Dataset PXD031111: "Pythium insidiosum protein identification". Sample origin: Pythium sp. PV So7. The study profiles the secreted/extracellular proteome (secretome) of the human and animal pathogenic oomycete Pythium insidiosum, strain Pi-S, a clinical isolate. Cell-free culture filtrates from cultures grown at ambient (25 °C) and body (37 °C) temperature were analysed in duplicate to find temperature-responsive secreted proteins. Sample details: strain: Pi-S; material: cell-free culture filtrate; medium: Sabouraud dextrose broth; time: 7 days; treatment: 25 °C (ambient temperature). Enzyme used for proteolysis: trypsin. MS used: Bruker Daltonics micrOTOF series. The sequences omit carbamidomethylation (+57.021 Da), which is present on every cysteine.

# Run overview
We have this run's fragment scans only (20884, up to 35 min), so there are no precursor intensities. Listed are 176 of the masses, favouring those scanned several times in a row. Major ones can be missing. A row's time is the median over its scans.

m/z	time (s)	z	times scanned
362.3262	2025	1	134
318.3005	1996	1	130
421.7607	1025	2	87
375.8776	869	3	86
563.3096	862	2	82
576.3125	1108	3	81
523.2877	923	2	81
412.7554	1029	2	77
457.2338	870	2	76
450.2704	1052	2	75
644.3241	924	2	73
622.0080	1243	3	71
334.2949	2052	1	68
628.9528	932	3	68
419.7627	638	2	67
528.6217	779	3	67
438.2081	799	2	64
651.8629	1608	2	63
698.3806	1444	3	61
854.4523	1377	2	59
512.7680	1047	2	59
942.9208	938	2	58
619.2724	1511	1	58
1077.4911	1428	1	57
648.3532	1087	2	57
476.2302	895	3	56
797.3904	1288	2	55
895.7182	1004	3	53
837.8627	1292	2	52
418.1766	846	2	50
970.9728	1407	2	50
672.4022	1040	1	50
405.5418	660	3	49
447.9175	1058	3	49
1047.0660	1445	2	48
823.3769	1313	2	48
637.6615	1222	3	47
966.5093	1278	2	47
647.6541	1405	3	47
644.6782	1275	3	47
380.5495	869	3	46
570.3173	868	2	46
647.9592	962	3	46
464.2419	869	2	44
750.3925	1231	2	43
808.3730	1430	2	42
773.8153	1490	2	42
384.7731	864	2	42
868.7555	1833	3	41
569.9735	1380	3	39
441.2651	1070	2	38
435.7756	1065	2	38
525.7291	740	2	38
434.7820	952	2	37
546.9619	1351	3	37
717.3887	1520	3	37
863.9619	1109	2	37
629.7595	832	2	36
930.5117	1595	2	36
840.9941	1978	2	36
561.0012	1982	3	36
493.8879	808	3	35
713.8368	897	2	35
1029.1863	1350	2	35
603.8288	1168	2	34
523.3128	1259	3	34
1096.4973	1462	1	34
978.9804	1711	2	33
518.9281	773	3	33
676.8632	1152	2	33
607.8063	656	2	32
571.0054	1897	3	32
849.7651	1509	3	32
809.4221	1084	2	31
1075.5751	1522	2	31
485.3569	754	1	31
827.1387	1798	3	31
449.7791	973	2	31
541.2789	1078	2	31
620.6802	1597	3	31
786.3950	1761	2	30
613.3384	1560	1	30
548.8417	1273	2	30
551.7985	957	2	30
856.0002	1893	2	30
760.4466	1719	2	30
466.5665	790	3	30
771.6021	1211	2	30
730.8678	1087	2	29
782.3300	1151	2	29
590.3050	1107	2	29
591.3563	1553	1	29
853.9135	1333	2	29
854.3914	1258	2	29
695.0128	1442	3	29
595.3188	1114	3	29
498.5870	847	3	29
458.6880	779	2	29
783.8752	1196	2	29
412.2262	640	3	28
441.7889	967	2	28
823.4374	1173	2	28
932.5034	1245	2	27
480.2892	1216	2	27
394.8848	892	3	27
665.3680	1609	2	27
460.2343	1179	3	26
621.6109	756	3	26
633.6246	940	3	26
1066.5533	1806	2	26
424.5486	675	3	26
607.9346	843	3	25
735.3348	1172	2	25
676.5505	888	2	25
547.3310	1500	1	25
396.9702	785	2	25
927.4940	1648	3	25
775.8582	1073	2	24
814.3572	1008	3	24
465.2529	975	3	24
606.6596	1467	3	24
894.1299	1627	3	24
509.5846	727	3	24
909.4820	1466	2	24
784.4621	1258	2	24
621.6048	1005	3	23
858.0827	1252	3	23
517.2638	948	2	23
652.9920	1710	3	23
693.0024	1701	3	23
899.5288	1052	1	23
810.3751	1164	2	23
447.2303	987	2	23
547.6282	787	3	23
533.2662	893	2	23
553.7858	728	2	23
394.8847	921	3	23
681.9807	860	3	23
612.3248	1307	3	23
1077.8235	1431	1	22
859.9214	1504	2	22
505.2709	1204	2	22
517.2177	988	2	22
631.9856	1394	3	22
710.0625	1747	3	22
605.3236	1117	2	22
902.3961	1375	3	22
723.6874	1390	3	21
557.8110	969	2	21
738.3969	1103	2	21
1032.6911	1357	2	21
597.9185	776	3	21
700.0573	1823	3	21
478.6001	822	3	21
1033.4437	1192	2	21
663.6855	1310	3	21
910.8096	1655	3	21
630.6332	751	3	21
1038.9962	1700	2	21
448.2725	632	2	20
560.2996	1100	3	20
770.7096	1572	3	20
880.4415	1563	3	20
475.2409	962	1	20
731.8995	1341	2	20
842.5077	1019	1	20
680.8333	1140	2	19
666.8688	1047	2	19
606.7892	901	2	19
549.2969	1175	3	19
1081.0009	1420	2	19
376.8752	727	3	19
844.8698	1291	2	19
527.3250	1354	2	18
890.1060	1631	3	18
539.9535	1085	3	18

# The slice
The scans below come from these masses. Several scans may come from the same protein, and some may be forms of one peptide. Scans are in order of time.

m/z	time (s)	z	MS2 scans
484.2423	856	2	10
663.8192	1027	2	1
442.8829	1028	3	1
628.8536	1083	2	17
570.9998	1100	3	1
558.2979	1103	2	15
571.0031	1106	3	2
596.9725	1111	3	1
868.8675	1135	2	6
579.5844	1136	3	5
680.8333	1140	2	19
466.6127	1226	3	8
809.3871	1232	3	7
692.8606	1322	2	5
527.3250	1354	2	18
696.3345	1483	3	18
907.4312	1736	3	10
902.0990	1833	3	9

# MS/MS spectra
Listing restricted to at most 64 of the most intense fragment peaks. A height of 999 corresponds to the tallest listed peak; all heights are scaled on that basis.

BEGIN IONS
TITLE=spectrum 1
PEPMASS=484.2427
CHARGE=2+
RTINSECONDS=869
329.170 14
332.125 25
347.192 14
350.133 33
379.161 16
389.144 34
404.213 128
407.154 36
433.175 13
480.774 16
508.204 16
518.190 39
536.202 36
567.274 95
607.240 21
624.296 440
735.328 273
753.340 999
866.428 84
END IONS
Possible identities:
  TLEGYGEAK (prob. 99%)
From: glucan 1,4-alpha-glucosidase (P43SY_011123, A0AAD5Q4I3, Pythium insidiosum)
Fragment ions: EGY-H2O internal 332.125; y3 347.192; EGY internal 350.133; y4 404.213; EGYG internal 407.154; y5 567.274; y6 624.296; y7-H2O 735.328; y7 753.340; y8 866.428

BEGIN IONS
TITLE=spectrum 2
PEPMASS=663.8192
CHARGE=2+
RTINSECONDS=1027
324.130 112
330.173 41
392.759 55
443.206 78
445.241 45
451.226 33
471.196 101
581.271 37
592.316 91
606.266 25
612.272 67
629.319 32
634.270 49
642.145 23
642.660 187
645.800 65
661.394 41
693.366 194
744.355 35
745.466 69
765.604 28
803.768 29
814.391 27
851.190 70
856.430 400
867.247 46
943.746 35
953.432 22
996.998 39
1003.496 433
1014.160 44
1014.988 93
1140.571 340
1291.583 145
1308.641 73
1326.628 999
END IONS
Possible identities:
  GEHFYTFAAQR (prob. 99%)
From: glucan 1,4-alpha-glucosidase (P43SY_011123, A0AAD5Q4I3, Pythium insidiosum)
Fragment ions: b3 324.130; a4 443.206; b4 471.196; y5 592.316; a5 606.266; b5 634.270; y6 693.366; y7 856.430; b8 953.432; y8 1003.496; y9 1140.571; precursor 1326.628

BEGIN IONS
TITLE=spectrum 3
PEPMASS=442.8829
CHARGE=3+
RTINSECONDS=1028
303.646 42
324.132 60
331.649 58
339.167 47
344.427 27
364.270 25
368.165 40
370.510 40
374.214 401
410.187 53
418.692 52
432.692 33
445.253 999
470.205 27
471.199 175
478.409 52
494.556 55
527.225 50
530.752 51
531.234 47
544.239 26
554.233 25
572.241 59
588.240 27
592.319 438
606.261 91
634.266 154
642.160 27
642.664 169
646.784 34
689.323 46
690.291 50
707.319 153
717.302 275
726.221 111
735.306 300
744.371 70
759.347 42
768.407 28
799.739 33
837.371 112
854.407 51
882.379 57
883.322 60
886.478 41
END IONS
The same neutral mass as scan 2, at another charge and at about the same time. Shared peaks include that scan's b3, b4, b5 and y5.
Possible identities:
  GEHFYTFAAQR (prob. 99%)
From: glucan 1,4-alpha-glucosidase (P43SY_011123, A0AAD5Q4I3, Pythium insidiosum)
Fragment ions: b3 324.132; b6++ 368.165; y3 374.214; b7-H2O++ 432.692; y4 445.253; b4 471.199; y5 592.319; b5 634.266; a6 707.319; b6-H2O 717.302; b6 735.306; b7 882.379

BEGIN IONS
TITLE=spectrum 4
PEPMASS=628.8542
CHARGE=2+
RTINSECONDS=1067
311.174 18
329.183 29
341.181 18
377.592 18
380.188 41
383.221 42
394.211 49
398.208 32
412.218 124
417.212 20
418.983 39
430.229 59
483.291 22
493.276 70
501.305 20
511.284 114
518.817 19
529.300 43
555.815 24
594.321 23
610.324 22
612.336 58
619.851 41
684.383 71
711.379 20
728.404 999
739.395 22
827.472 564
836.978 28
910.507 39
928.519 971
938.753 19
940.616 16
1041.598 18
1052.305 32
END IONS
Possible identities:
  AGSITVTPLNQR (prob. 90%)
From: glucan 1,4-alpha-glucosidase (P43SY_011123, A0AAD5Q4I3, Pythium insidiosum)
Fragment ions: b4-H2O 311.174; b4 329.183; b5-H2O 412.218; y3 417.212; b5 430.229; a6 501.305; b6-H2O 511.284; b6 529.300; y10-H2O++ 555.815; y5-NH3 610.324; b7-H2O 612.336; precursor-H2O++ 619.851; y6-NH3 711.379; y6 728.404; y7 827.472; y8-H2O 910.507; y8 928.519; y9 1041.598

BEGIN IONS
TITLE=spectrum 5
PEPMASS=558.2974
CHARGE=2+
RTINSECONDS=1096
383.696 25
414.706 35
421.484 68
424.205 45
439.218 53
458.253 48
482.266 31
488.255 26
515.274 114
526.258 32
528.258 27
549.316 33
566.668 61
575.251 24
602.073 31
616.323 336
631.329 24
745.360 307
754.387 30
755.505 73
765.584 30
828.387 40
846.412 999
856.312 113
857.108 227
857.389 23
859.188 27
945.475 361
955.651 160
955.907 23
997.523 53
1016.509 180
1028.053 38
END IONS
Possible identities:
  VAVTETGWPR (prob. 99%)
From: glucan endo-1,3-beta-D-glucosidase (P43SY_009662, A0AAD5LAH7, Pythium insidiosum)
Fragment ions: y7-H2O++ 414.706; y3 458.253; b5-H2O 482.266; y4 515.274; y5 616.323; y6 745.360; y7-H2O 828.387; y7 846.412; y8 945.475; y9 1016.509

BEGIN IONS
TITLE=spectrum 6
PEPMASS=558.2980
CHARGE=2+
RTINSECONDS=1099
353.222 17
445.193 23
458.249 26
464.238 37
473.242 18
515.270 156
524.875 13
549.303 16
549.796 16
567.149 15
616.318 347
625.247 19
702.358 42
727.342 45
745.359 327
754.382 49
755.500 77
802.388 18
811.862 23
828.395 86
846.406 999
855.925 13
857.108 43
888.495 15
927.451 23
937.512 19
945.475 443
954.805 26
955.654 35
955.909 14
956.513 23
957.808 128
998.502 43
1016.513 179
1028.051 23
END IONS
The same precursor as scan 5 and at about the same time. Shared peaks include scan 5's y3, y4, y5, y6, y7, y8 and y9.
Possible identities:
  VAVTETGWPR (prob. 99%)
From: glucan endo-1,3-beta-D-glucosidase (P43SY_009662, A0AAD5LAH7, Pythium insidiosum)
Fragment ions: y3 458.249; y8-H2O++ 464.238; y8++ 473.242; y4 515.270; y5 616.318; y6-H2O 727.342; y6 745.359; y7-H2O 828.395; y7 846.406; y8 945.475; y9-H2O 998.502; y9 1016.513

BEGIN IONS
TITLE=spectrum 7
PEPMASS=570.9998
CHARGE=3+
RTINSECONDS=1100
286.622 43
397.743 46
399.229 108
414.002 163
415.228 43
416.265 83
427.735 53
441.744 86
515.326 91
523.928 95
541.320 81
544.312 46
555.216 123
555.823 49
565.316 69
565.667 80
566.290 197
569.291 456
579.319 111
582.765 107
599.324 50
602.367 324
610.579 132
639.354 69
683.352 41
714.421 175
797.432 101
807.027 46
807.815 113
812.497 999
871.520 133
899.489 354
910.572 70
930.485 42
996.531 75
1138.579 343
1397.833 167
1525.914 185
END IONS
Possible identities:
  NAKTDKAGLPLSVAIGR (prob. 99%)
From: glucan 1,4-alpha-glucosidase (P43SY_011123, A0AAD5Q4I3, Pythium insidiosum)
Fragment ions: y8-H2O++ 397.743; y4-NH3 399.229; b4 415.228; y4 416.265; b9-NH3++ 441.744; y5 515.326; precursor-NH3+++ 565.316; y6 602.367; b13-H2O++ 639.354; y8 812.497; b9 899.489; b10 996.531; y14 1397.833; y15 1525.914

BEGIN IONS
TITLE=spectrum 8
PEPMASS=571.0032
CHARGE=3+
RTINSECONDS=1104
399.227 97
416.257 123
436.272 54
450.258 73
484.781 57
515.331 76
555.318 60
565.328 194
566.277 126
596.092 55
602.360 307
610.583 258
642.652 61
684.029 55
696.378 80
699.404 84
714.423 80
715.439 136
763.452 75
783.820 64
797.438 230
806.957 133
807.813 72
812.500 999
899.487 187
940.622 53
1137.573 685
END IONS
Same precursor as scan 7 and at about the same time. Recurring here: scan 7's b9, y4, y5, y6 and y8.
Possible identities:
  NAKTDKAGLPLSVAIGR (prob. 90%)
From: glucan 1,4-alpha-glucosidase (P43SY_011123, A0AAD5Q4I3, Pythium insidiosum)
Fragment ions: y4-NH3 399.227; y4 416.257; b9++ 450.258; y5 515.331; b11++ 555.318; precursor-NH3+++ 565.328; y6 602.360; y14++ 699.404; y7 715.439; y15++ 763.452; y8 812.500; b9 899.487

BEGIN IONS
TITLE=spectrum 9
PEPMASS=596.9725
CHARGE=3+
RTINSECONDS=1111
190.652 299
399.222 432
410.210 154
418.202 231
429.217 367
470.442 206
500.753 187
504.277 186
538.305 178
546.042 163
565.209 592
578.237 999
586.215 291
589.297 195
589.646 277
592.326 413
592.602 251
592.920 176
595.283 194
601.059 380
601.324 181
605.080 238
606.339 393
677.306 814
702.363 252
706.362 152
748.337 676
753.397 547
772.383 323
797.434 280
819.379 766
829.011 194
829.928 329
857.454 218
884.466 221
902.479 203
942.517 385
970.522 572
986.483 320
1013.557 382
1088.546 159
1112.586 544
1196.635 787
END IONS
Possible identities:
  DKGKIADEIAAVCDGAR (prob. 90%)
From: glucan endo-1,3-beta-D-glucosidase (P43SY_009662, A0AAD5LAH7, Pythium insidiosum)
Fragment ions: y4 418.202; b8++ 429.217; y5 578.237; b12++ 606.339; y6 677.306; y7 748.337; b15++ 772.383; y8 819.379; b9 970.522; b11 1112.586

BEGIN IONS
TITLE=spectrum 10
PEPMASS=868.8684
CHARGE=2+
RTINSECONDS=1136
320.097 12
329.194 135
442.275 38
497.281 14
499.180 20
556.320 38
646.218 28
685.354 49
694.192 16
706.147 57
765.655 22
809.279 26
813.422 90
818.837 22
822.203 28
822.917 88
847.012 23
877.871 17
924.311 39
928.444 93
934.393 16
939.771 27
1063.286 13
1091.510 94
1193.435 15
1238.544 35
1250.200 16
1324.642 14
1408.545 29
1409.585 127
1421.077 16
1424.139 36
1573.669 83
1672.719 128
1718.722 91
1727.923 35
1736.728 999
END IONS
Possible identities:
  YYGDM(ox)YDGAENLPGR (prob. 99%)
From: glucan 1,4-alpha-glucosidase (P43SY_011123, A0AAD5Q4I3, Pythium insidiosum)
Fragment ions: y3 329.194; y4 442.275; b4 499.180; y5 556.320; b5 646.218; y6 685.354; b6 809.279; y8 813.422; b7 924.311; y9 928.444; y10 1091.510; y11 1238.544; b12 1408.545; y14 1573.669; precursor 1736.728

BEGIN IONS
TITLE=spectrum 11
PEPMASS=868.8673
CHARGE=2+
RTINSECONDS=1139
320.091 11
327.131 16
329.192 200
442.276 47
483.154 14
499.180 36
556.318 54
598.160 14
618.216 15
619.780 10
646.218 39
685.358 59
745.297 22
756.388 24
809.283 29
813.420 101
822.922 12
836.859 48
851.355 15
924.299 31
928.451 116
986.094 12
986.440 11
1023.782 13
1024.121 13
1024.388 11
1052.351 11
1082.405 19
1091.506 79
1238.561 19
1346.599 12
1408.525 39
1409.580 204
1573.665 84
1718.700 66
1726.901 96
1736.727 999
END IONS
The same precursor as scan 10 and at about the same time. Shared peaks include that scan's y4, y5, y6, y8, y9, y10, y11 and y14.
Possible identities:
  YYGDM(ox)YDGAENLPGR (prob. 99%)
From: glucan 1,4-alpha-glucosidase (P43SY_011123, A0AAD5Q4I3, Pythium insidiosum)
Fragment ions: GDM(ox) internal 320.091; b2 327.131; y3 329.192; y4 442.276; YGDM(ox) internal 483.154; b4 499.180; y5 556.318; y11++ 619.780; b5 646.218; y6 685.358; y7 756.388; b6 809.283; y8 813.420; precursor-CH4SO++ 836.859; b7 924.299; y9 928.451; b9 1052.351; y10 1091.506; y11 1238.561; y13-CH4SO 1346.599; b12 1408.525; y14 1573.665; precursor 1736.727

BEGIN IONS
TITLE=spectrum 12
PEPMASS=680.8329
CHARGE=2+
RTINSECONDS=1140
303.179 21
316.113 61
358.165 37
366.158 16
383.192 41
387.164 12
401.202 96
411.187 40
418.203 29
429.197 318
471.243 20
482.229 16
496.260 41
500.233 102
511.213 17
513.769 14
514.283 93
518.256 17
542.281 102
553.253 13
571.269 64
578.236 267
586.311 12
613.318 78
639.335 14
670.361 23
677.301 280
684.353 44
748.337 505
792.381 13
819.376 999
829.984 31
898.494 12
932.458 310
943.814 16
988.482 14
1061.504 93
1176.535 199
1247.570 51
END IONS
Relative to scan 9, the neutral mass is about 428.24 Da lighter. Recurring here: that scan's y4, y5, y6, y7 and y8. Shifted by that mass: that scan's b9 to 542.281 (b5 here), b11 to 684.353 (b7 here).
Possible identities:
  IADEIAAVCDGAR (prob. 99%)
From: glucan endo-1,3-beta-D-glucosidase (P43SY_009662, A0AAD5LAH7, Pythium insidiosum)
Fragment ions: y3 303.179; ADE internal 316.113; y7-NH3++ 366.158; a4 401.202; b4-H2O 411.187; y4 418.203; b4 429.197; a5 514.283; b5 542.281; y5 578.236; b6 613.318; y6 677.301; b7 684.353; y7 748.337; y8 819.376; y9 932.458; y10 1061.504; y11 1176.535; y12 1247.570

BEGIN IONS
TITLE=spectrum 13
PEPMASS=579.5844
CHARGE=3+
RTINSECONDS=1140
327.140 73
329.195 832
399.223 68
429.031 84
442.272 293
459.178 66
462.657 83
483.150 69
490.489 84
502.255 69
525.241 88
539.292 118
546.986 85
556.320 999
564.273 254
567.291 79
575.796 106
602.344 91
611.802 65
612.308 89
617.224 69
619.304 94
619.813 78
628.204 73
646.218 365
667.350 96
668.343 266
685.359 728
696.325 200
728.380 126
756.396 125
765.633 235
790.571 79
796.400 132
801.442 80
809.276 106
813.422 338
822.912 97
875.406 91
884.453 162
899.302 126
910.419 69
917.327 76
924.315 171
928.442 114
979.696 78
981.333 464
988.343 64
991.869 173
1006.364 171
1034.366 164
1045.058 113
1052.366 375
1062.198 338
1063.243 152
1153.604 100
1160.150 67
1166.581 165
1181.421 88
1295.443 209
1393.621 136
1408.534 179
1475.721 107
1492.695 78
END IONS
Same neutral mass as scan 10, at another charge and at about the same time. Recurring here: that scan's b7, b12, y3, y4, y5, y6, y8 and y9.
Possible identities:
  YYGDM(ox)YDGAENLPGR (prob. 99%)
From: glucan 1,4-alpha-glucosidase (P43SY_011123, A0AAD5Q4I3, Pythium insidiosum)
Fragment ions: b2 327.140; y3 329.195; y4 442.272; y5-NH3 539.292; y5 556.320; b5-H2O 628.204; b5 646.218; y6-H2O 667.350; y6-NH3 668.343; y6 685.359; y7 756.396; y8-NH3 796.400; b6 809.276; y8 813.422; b8-CH4SO 917.327; b7 924.315; y9 928.442; b8 981.333; b9-H2O 1034.366; b9 1052.366; b10 1181.421; b11 1295.443; b12 1408.534

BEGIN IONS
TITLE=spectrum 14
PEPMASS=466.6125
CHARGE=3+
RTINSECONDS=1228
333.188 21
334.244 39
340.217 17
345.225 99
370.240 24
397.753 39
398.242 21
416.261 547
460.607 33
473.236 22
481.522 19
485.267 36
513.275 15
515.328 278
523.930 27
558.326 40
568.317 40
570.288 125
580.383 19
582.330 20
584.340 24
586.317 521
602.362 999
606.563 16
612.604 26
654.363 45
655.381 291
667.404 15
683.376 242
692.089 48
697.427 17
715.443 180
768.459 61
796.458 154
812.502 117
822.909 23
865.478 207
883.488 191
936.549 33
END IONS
Relative to scan 7, the neutral mass is about 313.16 Da lighter. The peaks in common include that scan's y4, y5, y6 and y8. Moved by the same mass: that scan's b9 to 586.317 (b6 here), b10 to 683.376 (b7 here).
Possible identities:
  TDKAGLPLSVAIGR (prob. 99%)
From: glucan 1,4-alpha-glucosidase (P43SY_011123, A0AAD5Q4I3, Pythium insidiosum)
Fragment ions: b7-H2O++ 333.188; y3 345.225; y8-H2O++ 397.753; y8-NH3++ 398.242; y4 416.261; precursor-H2O+++ 460.607; b5 473.236; y5 515.328; a6 558.326; b6-H2O 568.317; b6 586.317; y6 602.362; a7 655.381; b7 683.376; y7-H2O 697.427; y7 715.443; a8 768.459; b8 796.458; y8 812.502; b9-H2O 865.478; b9 883.488

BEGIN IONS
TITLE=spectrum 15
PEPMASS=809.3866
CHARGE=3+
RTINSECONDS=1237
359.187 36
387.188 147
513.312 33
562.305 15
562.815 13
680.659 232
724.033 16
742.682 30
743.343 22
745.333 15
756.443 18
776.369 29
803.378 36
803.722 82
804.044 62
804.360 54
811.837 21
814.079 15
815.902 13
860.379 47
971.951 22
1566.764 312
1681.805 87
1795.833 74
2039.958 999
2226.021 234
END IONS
Possible identities:
  VTGEPFNDPWCRPQNDGPALR (prob. 90%)
From: glucan 1,4-alpha-glucosidase (P43SY_011123, A0AAD5Q4I3, Pythium insidiosum)
Fragment ions: b4 387.188; y5 513.312; y10++ 562.305; y19+++ 742.682; precursor-H2O+++ 803.378; b8 860.379; y16++ 971.951; y13 1566.764; y14 1681.805; y15 1795.833; y17 2039.958; y19 2226.021

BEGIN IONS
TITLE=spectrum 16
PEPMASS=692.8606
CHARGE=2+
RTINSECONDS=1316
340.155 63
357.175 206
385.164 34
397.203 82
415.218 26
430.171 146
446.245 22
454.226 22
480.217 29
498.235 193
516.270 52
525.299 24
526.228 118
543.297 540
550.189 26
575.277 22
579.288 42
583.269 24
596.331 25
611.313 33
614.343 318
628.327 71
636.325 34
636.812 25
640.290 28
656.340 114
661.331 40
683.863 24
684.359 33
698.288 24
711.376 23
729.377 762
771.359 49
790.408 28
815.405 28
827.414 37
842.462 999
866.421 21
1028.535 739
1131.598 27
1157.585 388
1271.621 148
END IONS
Possible identities:
  INEWLDAPGIEK (prob. 99%)
From: glucan endo-1,3-beta-D-glucosidase (P43SY_009662, A0AAD5LAH7, Pythium insidiosum)
Fragment ions: b3-NH3 340.155; b3 357.175; LDAP internal 397.203; NEW internal 430.171; y5-H2O 525.299; b4-NH3 526.228; y10++ 579.288; y6-H2O 596.331; y6 614.343; y11++ 636.325; b5 656.340; precursor-H2O++ 683.863; precursor-H2O++ isotope 684.359; y7-H2O 711.376; y7 729.377; b6 771.359; y8 842.462; y9 1028.535; y10 1157.585; y11 1271.621

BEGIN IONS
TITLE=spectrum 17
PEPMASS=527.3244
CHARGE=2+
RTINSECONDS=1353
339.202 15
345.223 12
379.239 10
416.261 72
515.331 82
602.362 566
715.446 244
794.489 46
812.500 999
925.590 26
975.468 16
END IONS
Against scan 14, this peptide measures about 344.18 Da lighter. Shared peaks include scan 14's y3, y4, y5, y6, y7 and y8. Moved by the same mass: that scan's b7 to 339.202 (b4 here).
Possible identities:
  AGLPLSVAIGR (prob. 99%)
From: glucan 1,4-alpha-glucosidase (P43SY_011123, A0AAD5Q4I3, Pythium insidiosum)
Fragment ions: b4 339.202; y3 345.223; y4 416.261; y5 515.331; y6 602.362; y7 715.446; y8-H2O 794.489; y8 812.500; y9 925.590

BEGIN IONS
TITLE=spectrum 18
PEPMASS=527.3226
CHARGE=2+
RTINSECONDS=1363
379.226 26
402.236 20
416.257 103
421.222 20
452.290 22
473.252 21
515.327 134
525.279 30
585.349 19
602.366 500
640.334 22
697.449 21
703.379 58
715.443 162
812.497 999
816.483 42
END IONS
Same precursor as scan 17 and at about the same time. Shared peaks include that scan's y4, y5, y6, y7 and y8.
Possible identities:
  AGLPLSVAIGR (prob. 99%)
From: glucan 1,4-alpha-glucosidase (P43SY_011123, A0AAD5Q4I3, Pythium insidiosum)
Fragment ions: y4 416.257; b5 452.290; y5 515.327; y6 602.366; y7-H2O 697.449; y7 715.443; y8 812.497

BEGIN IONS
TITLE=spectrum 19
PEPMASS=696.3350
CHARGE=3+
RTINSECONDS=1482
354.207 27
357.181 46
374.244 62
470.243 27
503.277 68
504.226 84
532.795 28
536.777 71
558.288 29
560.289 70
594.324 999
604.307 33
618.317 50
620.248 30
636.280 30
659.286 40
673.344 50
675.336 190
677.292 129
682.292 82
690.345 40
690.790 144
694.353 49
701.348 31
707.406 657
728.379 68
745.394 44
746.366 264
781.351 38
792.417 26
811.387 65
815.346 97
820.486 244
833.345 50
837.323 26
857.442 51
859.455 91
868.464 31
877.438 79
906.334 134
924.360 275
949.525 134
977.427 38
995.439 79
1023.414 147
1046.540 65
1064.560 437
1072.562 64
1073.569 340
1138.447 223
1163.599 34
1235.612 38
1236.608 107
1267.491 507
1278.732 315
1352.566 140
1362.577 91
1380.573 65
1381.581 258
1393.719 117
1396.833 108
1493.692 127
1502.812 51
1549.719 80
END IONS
Possible identities:
  NKDFGDCSVDELLGYINK (prob. 99%)
From: glucan endo-1,3-beta-D-glucosidase (P43SY_009662, A0AAD5LAH7, Pythium insidiosum)
Fragment ions: y6++ 354.207; y3 374.244; y9++ 532.795; y5 594.324; b6-H2O 659.286; b6 677.292; b12++ 690.790; y6 707.406; y7 820.486; b7 837.323; b8-H2O 906.334; b8 924.360; y8 949.525; b9 1023.414; y9-H2O 1046.540; y9 1064.560; b10 1138.447; b11 1267.491; b12-H2O 1362.577; b12 1380.573

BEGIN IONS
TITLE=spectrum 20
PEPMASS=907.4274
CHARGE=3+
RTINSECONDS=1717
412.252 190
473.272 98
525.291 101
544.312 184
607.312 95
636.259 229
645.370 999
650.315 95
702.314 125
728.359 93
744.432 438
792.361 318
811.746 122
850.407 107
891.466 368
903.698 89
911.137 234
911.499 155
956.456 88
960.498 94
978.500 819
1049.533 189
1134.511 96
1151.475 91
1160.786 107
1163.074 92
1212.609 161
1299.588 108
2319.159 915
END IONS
Possible identities:
  DTGFSQGVNDLTWSYASM(ox)VTANLAR (prob. 90%)
From: glucan 1,4-alpha-glucosidase (P43SY_011123, A0AAD5Q4I3, Pythium insidiosum)
Fragment ions: y4 473.272; y5 544.312; b6 636.259; y6 645.370; y12++ 650.315; y7 744.432; b8 792.361; y15++ 850.407; y8 891.466; y17-NH3++ 956.456; y9-H2O 960.498; y9 978.500; y10 1049.533; b11 1134.511; y11 1212.609

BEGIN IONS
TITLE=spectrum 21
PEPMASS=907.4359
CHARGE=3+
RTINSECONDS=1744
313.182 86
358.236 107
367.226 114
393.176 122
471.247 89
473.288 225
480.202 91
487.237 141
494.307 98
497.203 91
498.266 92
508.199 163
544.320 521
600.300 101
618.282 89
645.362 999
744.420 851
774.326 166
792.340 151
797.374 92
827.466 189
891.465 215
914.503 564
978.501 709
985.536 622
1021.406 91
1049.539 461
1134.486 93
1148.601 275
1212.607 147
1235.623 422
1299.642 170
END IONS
The same precursor as scan 20 and at about the same time. Shared peaks include scan 20's b11, y5, y6, y7, y8, y9, y10 and y11.
Possible identities:
  DTGFSQGVNDLTWSYASM(ox)VTANLAR (prob. 99%)
From: glucan 1,4-alpha-glucosidase (P43SY_011123, A0AAD5Q4I3, Pythium insidiosum)
Fragment ions: TGFS internal 393.176; y4 473.288; b5 508.199; y5 544.320; y6 645.362; y7 744.420; b8-H2O 774.326; b8 792.340; y8-CH4SO 827.466; y8 891.465; y9-CH4SO 914.503; y9 978.501; y10-CH4SO 985.536; b10 1021.406; y10 1049.539; b11 1134.486; y11-CH4SO 1148.601; y11 1212.607; y12 1299.642

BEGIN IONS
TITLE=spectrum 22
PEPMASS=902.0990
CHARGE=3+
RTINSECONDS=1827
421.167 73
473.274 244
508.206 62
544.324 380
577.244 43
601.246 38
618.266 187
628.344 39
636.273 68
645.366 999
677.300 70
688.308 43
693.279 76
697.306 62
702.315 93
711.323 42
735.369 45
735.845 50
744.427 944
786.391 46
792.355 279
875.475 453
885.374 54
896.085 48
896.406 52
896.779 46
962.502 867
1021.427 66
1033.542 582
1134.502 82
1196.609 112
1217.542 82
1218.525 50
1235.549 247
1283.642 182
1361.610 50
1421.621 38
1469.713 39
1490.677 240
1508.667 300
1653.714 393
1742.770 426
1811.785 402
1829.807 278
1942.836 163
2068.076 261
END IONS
Relative to scan 20, this peptide measures about 15.99 Da lighter. Recurring here: that scan's b6, b8, b11, y4, y5, y6 and y7. Moved by the same mass: that scan's y8 to 875.475, y9 to 962.502, y10 to 1033.542, y11 to 1196.609.
Possible identities:
  DTGFSQGVNDLTWSYASMVTANLAR (prob. 99%)
From: glucan 1,4-alpha-glucosidase (P43SY_011123, A0AAD5Q4I3, Pythium insidiosum)
Fragment ions: b4 421.167; y4 473.274; b5 508.206; y5 544.324; y6-NH3 628.344; b6 636.273; y6 645.366; b7 693.279; y13++ 735.369; y7 744.427; b8 792.355; y8 875.475; precursor-H2O+++ 896.085; precursor-NH3+++ 896.406; y9 962.502; b10 1021.427; y10 1033.542; b11 1134.502; y11 1196.609; b12-H2O 1217.542; b12-NH3 1218.525; b12 1235.549; y12 1283.642; b13 1421.621; y13 1469.713; b14-H2O 1490.677; b14 1508.667; b15-H2O 1653.714; b16 1742.770; b17-H2O 1811.785; b17 1829.807; b18-H2O 1942.836

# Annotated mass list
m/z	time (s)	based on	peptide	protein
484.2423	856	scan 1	TLEGYGEAK	glucan 1,4-alpha-glucosidase (A0AAD5Q4I3)
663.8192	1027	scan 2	GEHFYTFAAQR	glucan 1,4-alpha-glucosidase (A0AAD5Q4I3)
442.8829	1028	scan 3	GEHFYTFAAQR	glucan 1,4-alpha-glucosidase (A0AAD5Q4I3)
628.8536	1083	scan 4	AGSITVTPLNQR	glucan 1,4-alpha-glucosidase (A0AAD5Q4I3)
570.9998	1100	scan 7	NAKTDKAGLPLSVAIGR	glucan 1,4-alpha-glucosidase (A0AAD5Q4I3)
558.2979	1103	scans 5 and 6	VAVTETGWPR	glucan endo-1,3-beta-D-glucosidase (A0AAD5LAH7)
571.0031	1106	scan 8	NAKTDKAGLPLSVAIGR	glucan 1,4-alpha-glucosidase (A0AAD5Q4I3)
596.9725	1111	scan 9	DKGKIADEIAAVCDGAR	glucan endo-1,3-beta-D-glucosidase (A0AAD5LAH7)
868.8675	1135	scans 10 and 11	YYGDM(ox)YDGAENLPGR	glucan 1,4-alpha-glucosidase (A0AAD5Q4I3)
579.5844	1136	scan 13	YYGDM(ox)YDGAENLPGR	glucan 1,4-alpha-glucosidase (A0AAD5Q4I3)
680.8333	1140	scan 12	IADEIAAVCDGAR	glucan endo-1,3-beta-D-glucosidase (A0AAD5LAH7)
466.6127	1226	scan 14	TDKAGLPLSVAIGR	glucan 1,4-alpha-glucosidase (A0AAD5Q4I3)
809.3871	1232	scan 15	VTGEPFNDPWCRPQNDGPALR	glucan 1,4-alpha-glucosidase (A0AAD5Q4I3)
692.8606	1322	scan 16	INEWLDAPGIEK	glucan endo-1,3-beta-D-glucosidase (A0AAD5LAH7)
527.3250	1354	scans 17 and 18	AGLPLSVAIGR	glucan 1,4-alpha-glucosidase (A0AAD5Q4I3)
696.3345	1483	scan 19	NKDFGDCSVDELLGYINK	glucan endo-1,3-beta-D-glucosidase (A0AAD5LAH7)
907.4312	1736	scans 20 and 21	DTGFSQGVNDLTWSYASM(ox)VTANLAR	glucan 1,4-alpha-glucosidase (A0AAD5Q4I3)
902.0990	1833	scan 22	DTGFSQGVNDLTWSYASMVTANLAR	glucan 1,4-alpha-glucosidase (A0AAD5Q4I3)

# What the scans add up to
- Scans 1, 2, 3, 4, 7, 8, 10, 11, 13, 14, 15, 17, 18, 20, 21 and 22: 9 peptides of glucan 1,4-alpha-glucosidase (P43SY_011123, A0AAD5Q4I3, Pythium insidiosum). These scans cover residues 34-42, 45-65, 122-132, 230-261, 287-298 and 359-383 of its 392 residues.
- Scans 5, 6, 9, 12, 16 and 19: 5 peptides of glucan endo-1,3-beta-D-glucosidase (P43SY_009662, A0AAD5LAH7, Pythium insidiosum). These scans cover residues 89-105, 123-140, 158-169 and 211-220 of its 410 residues.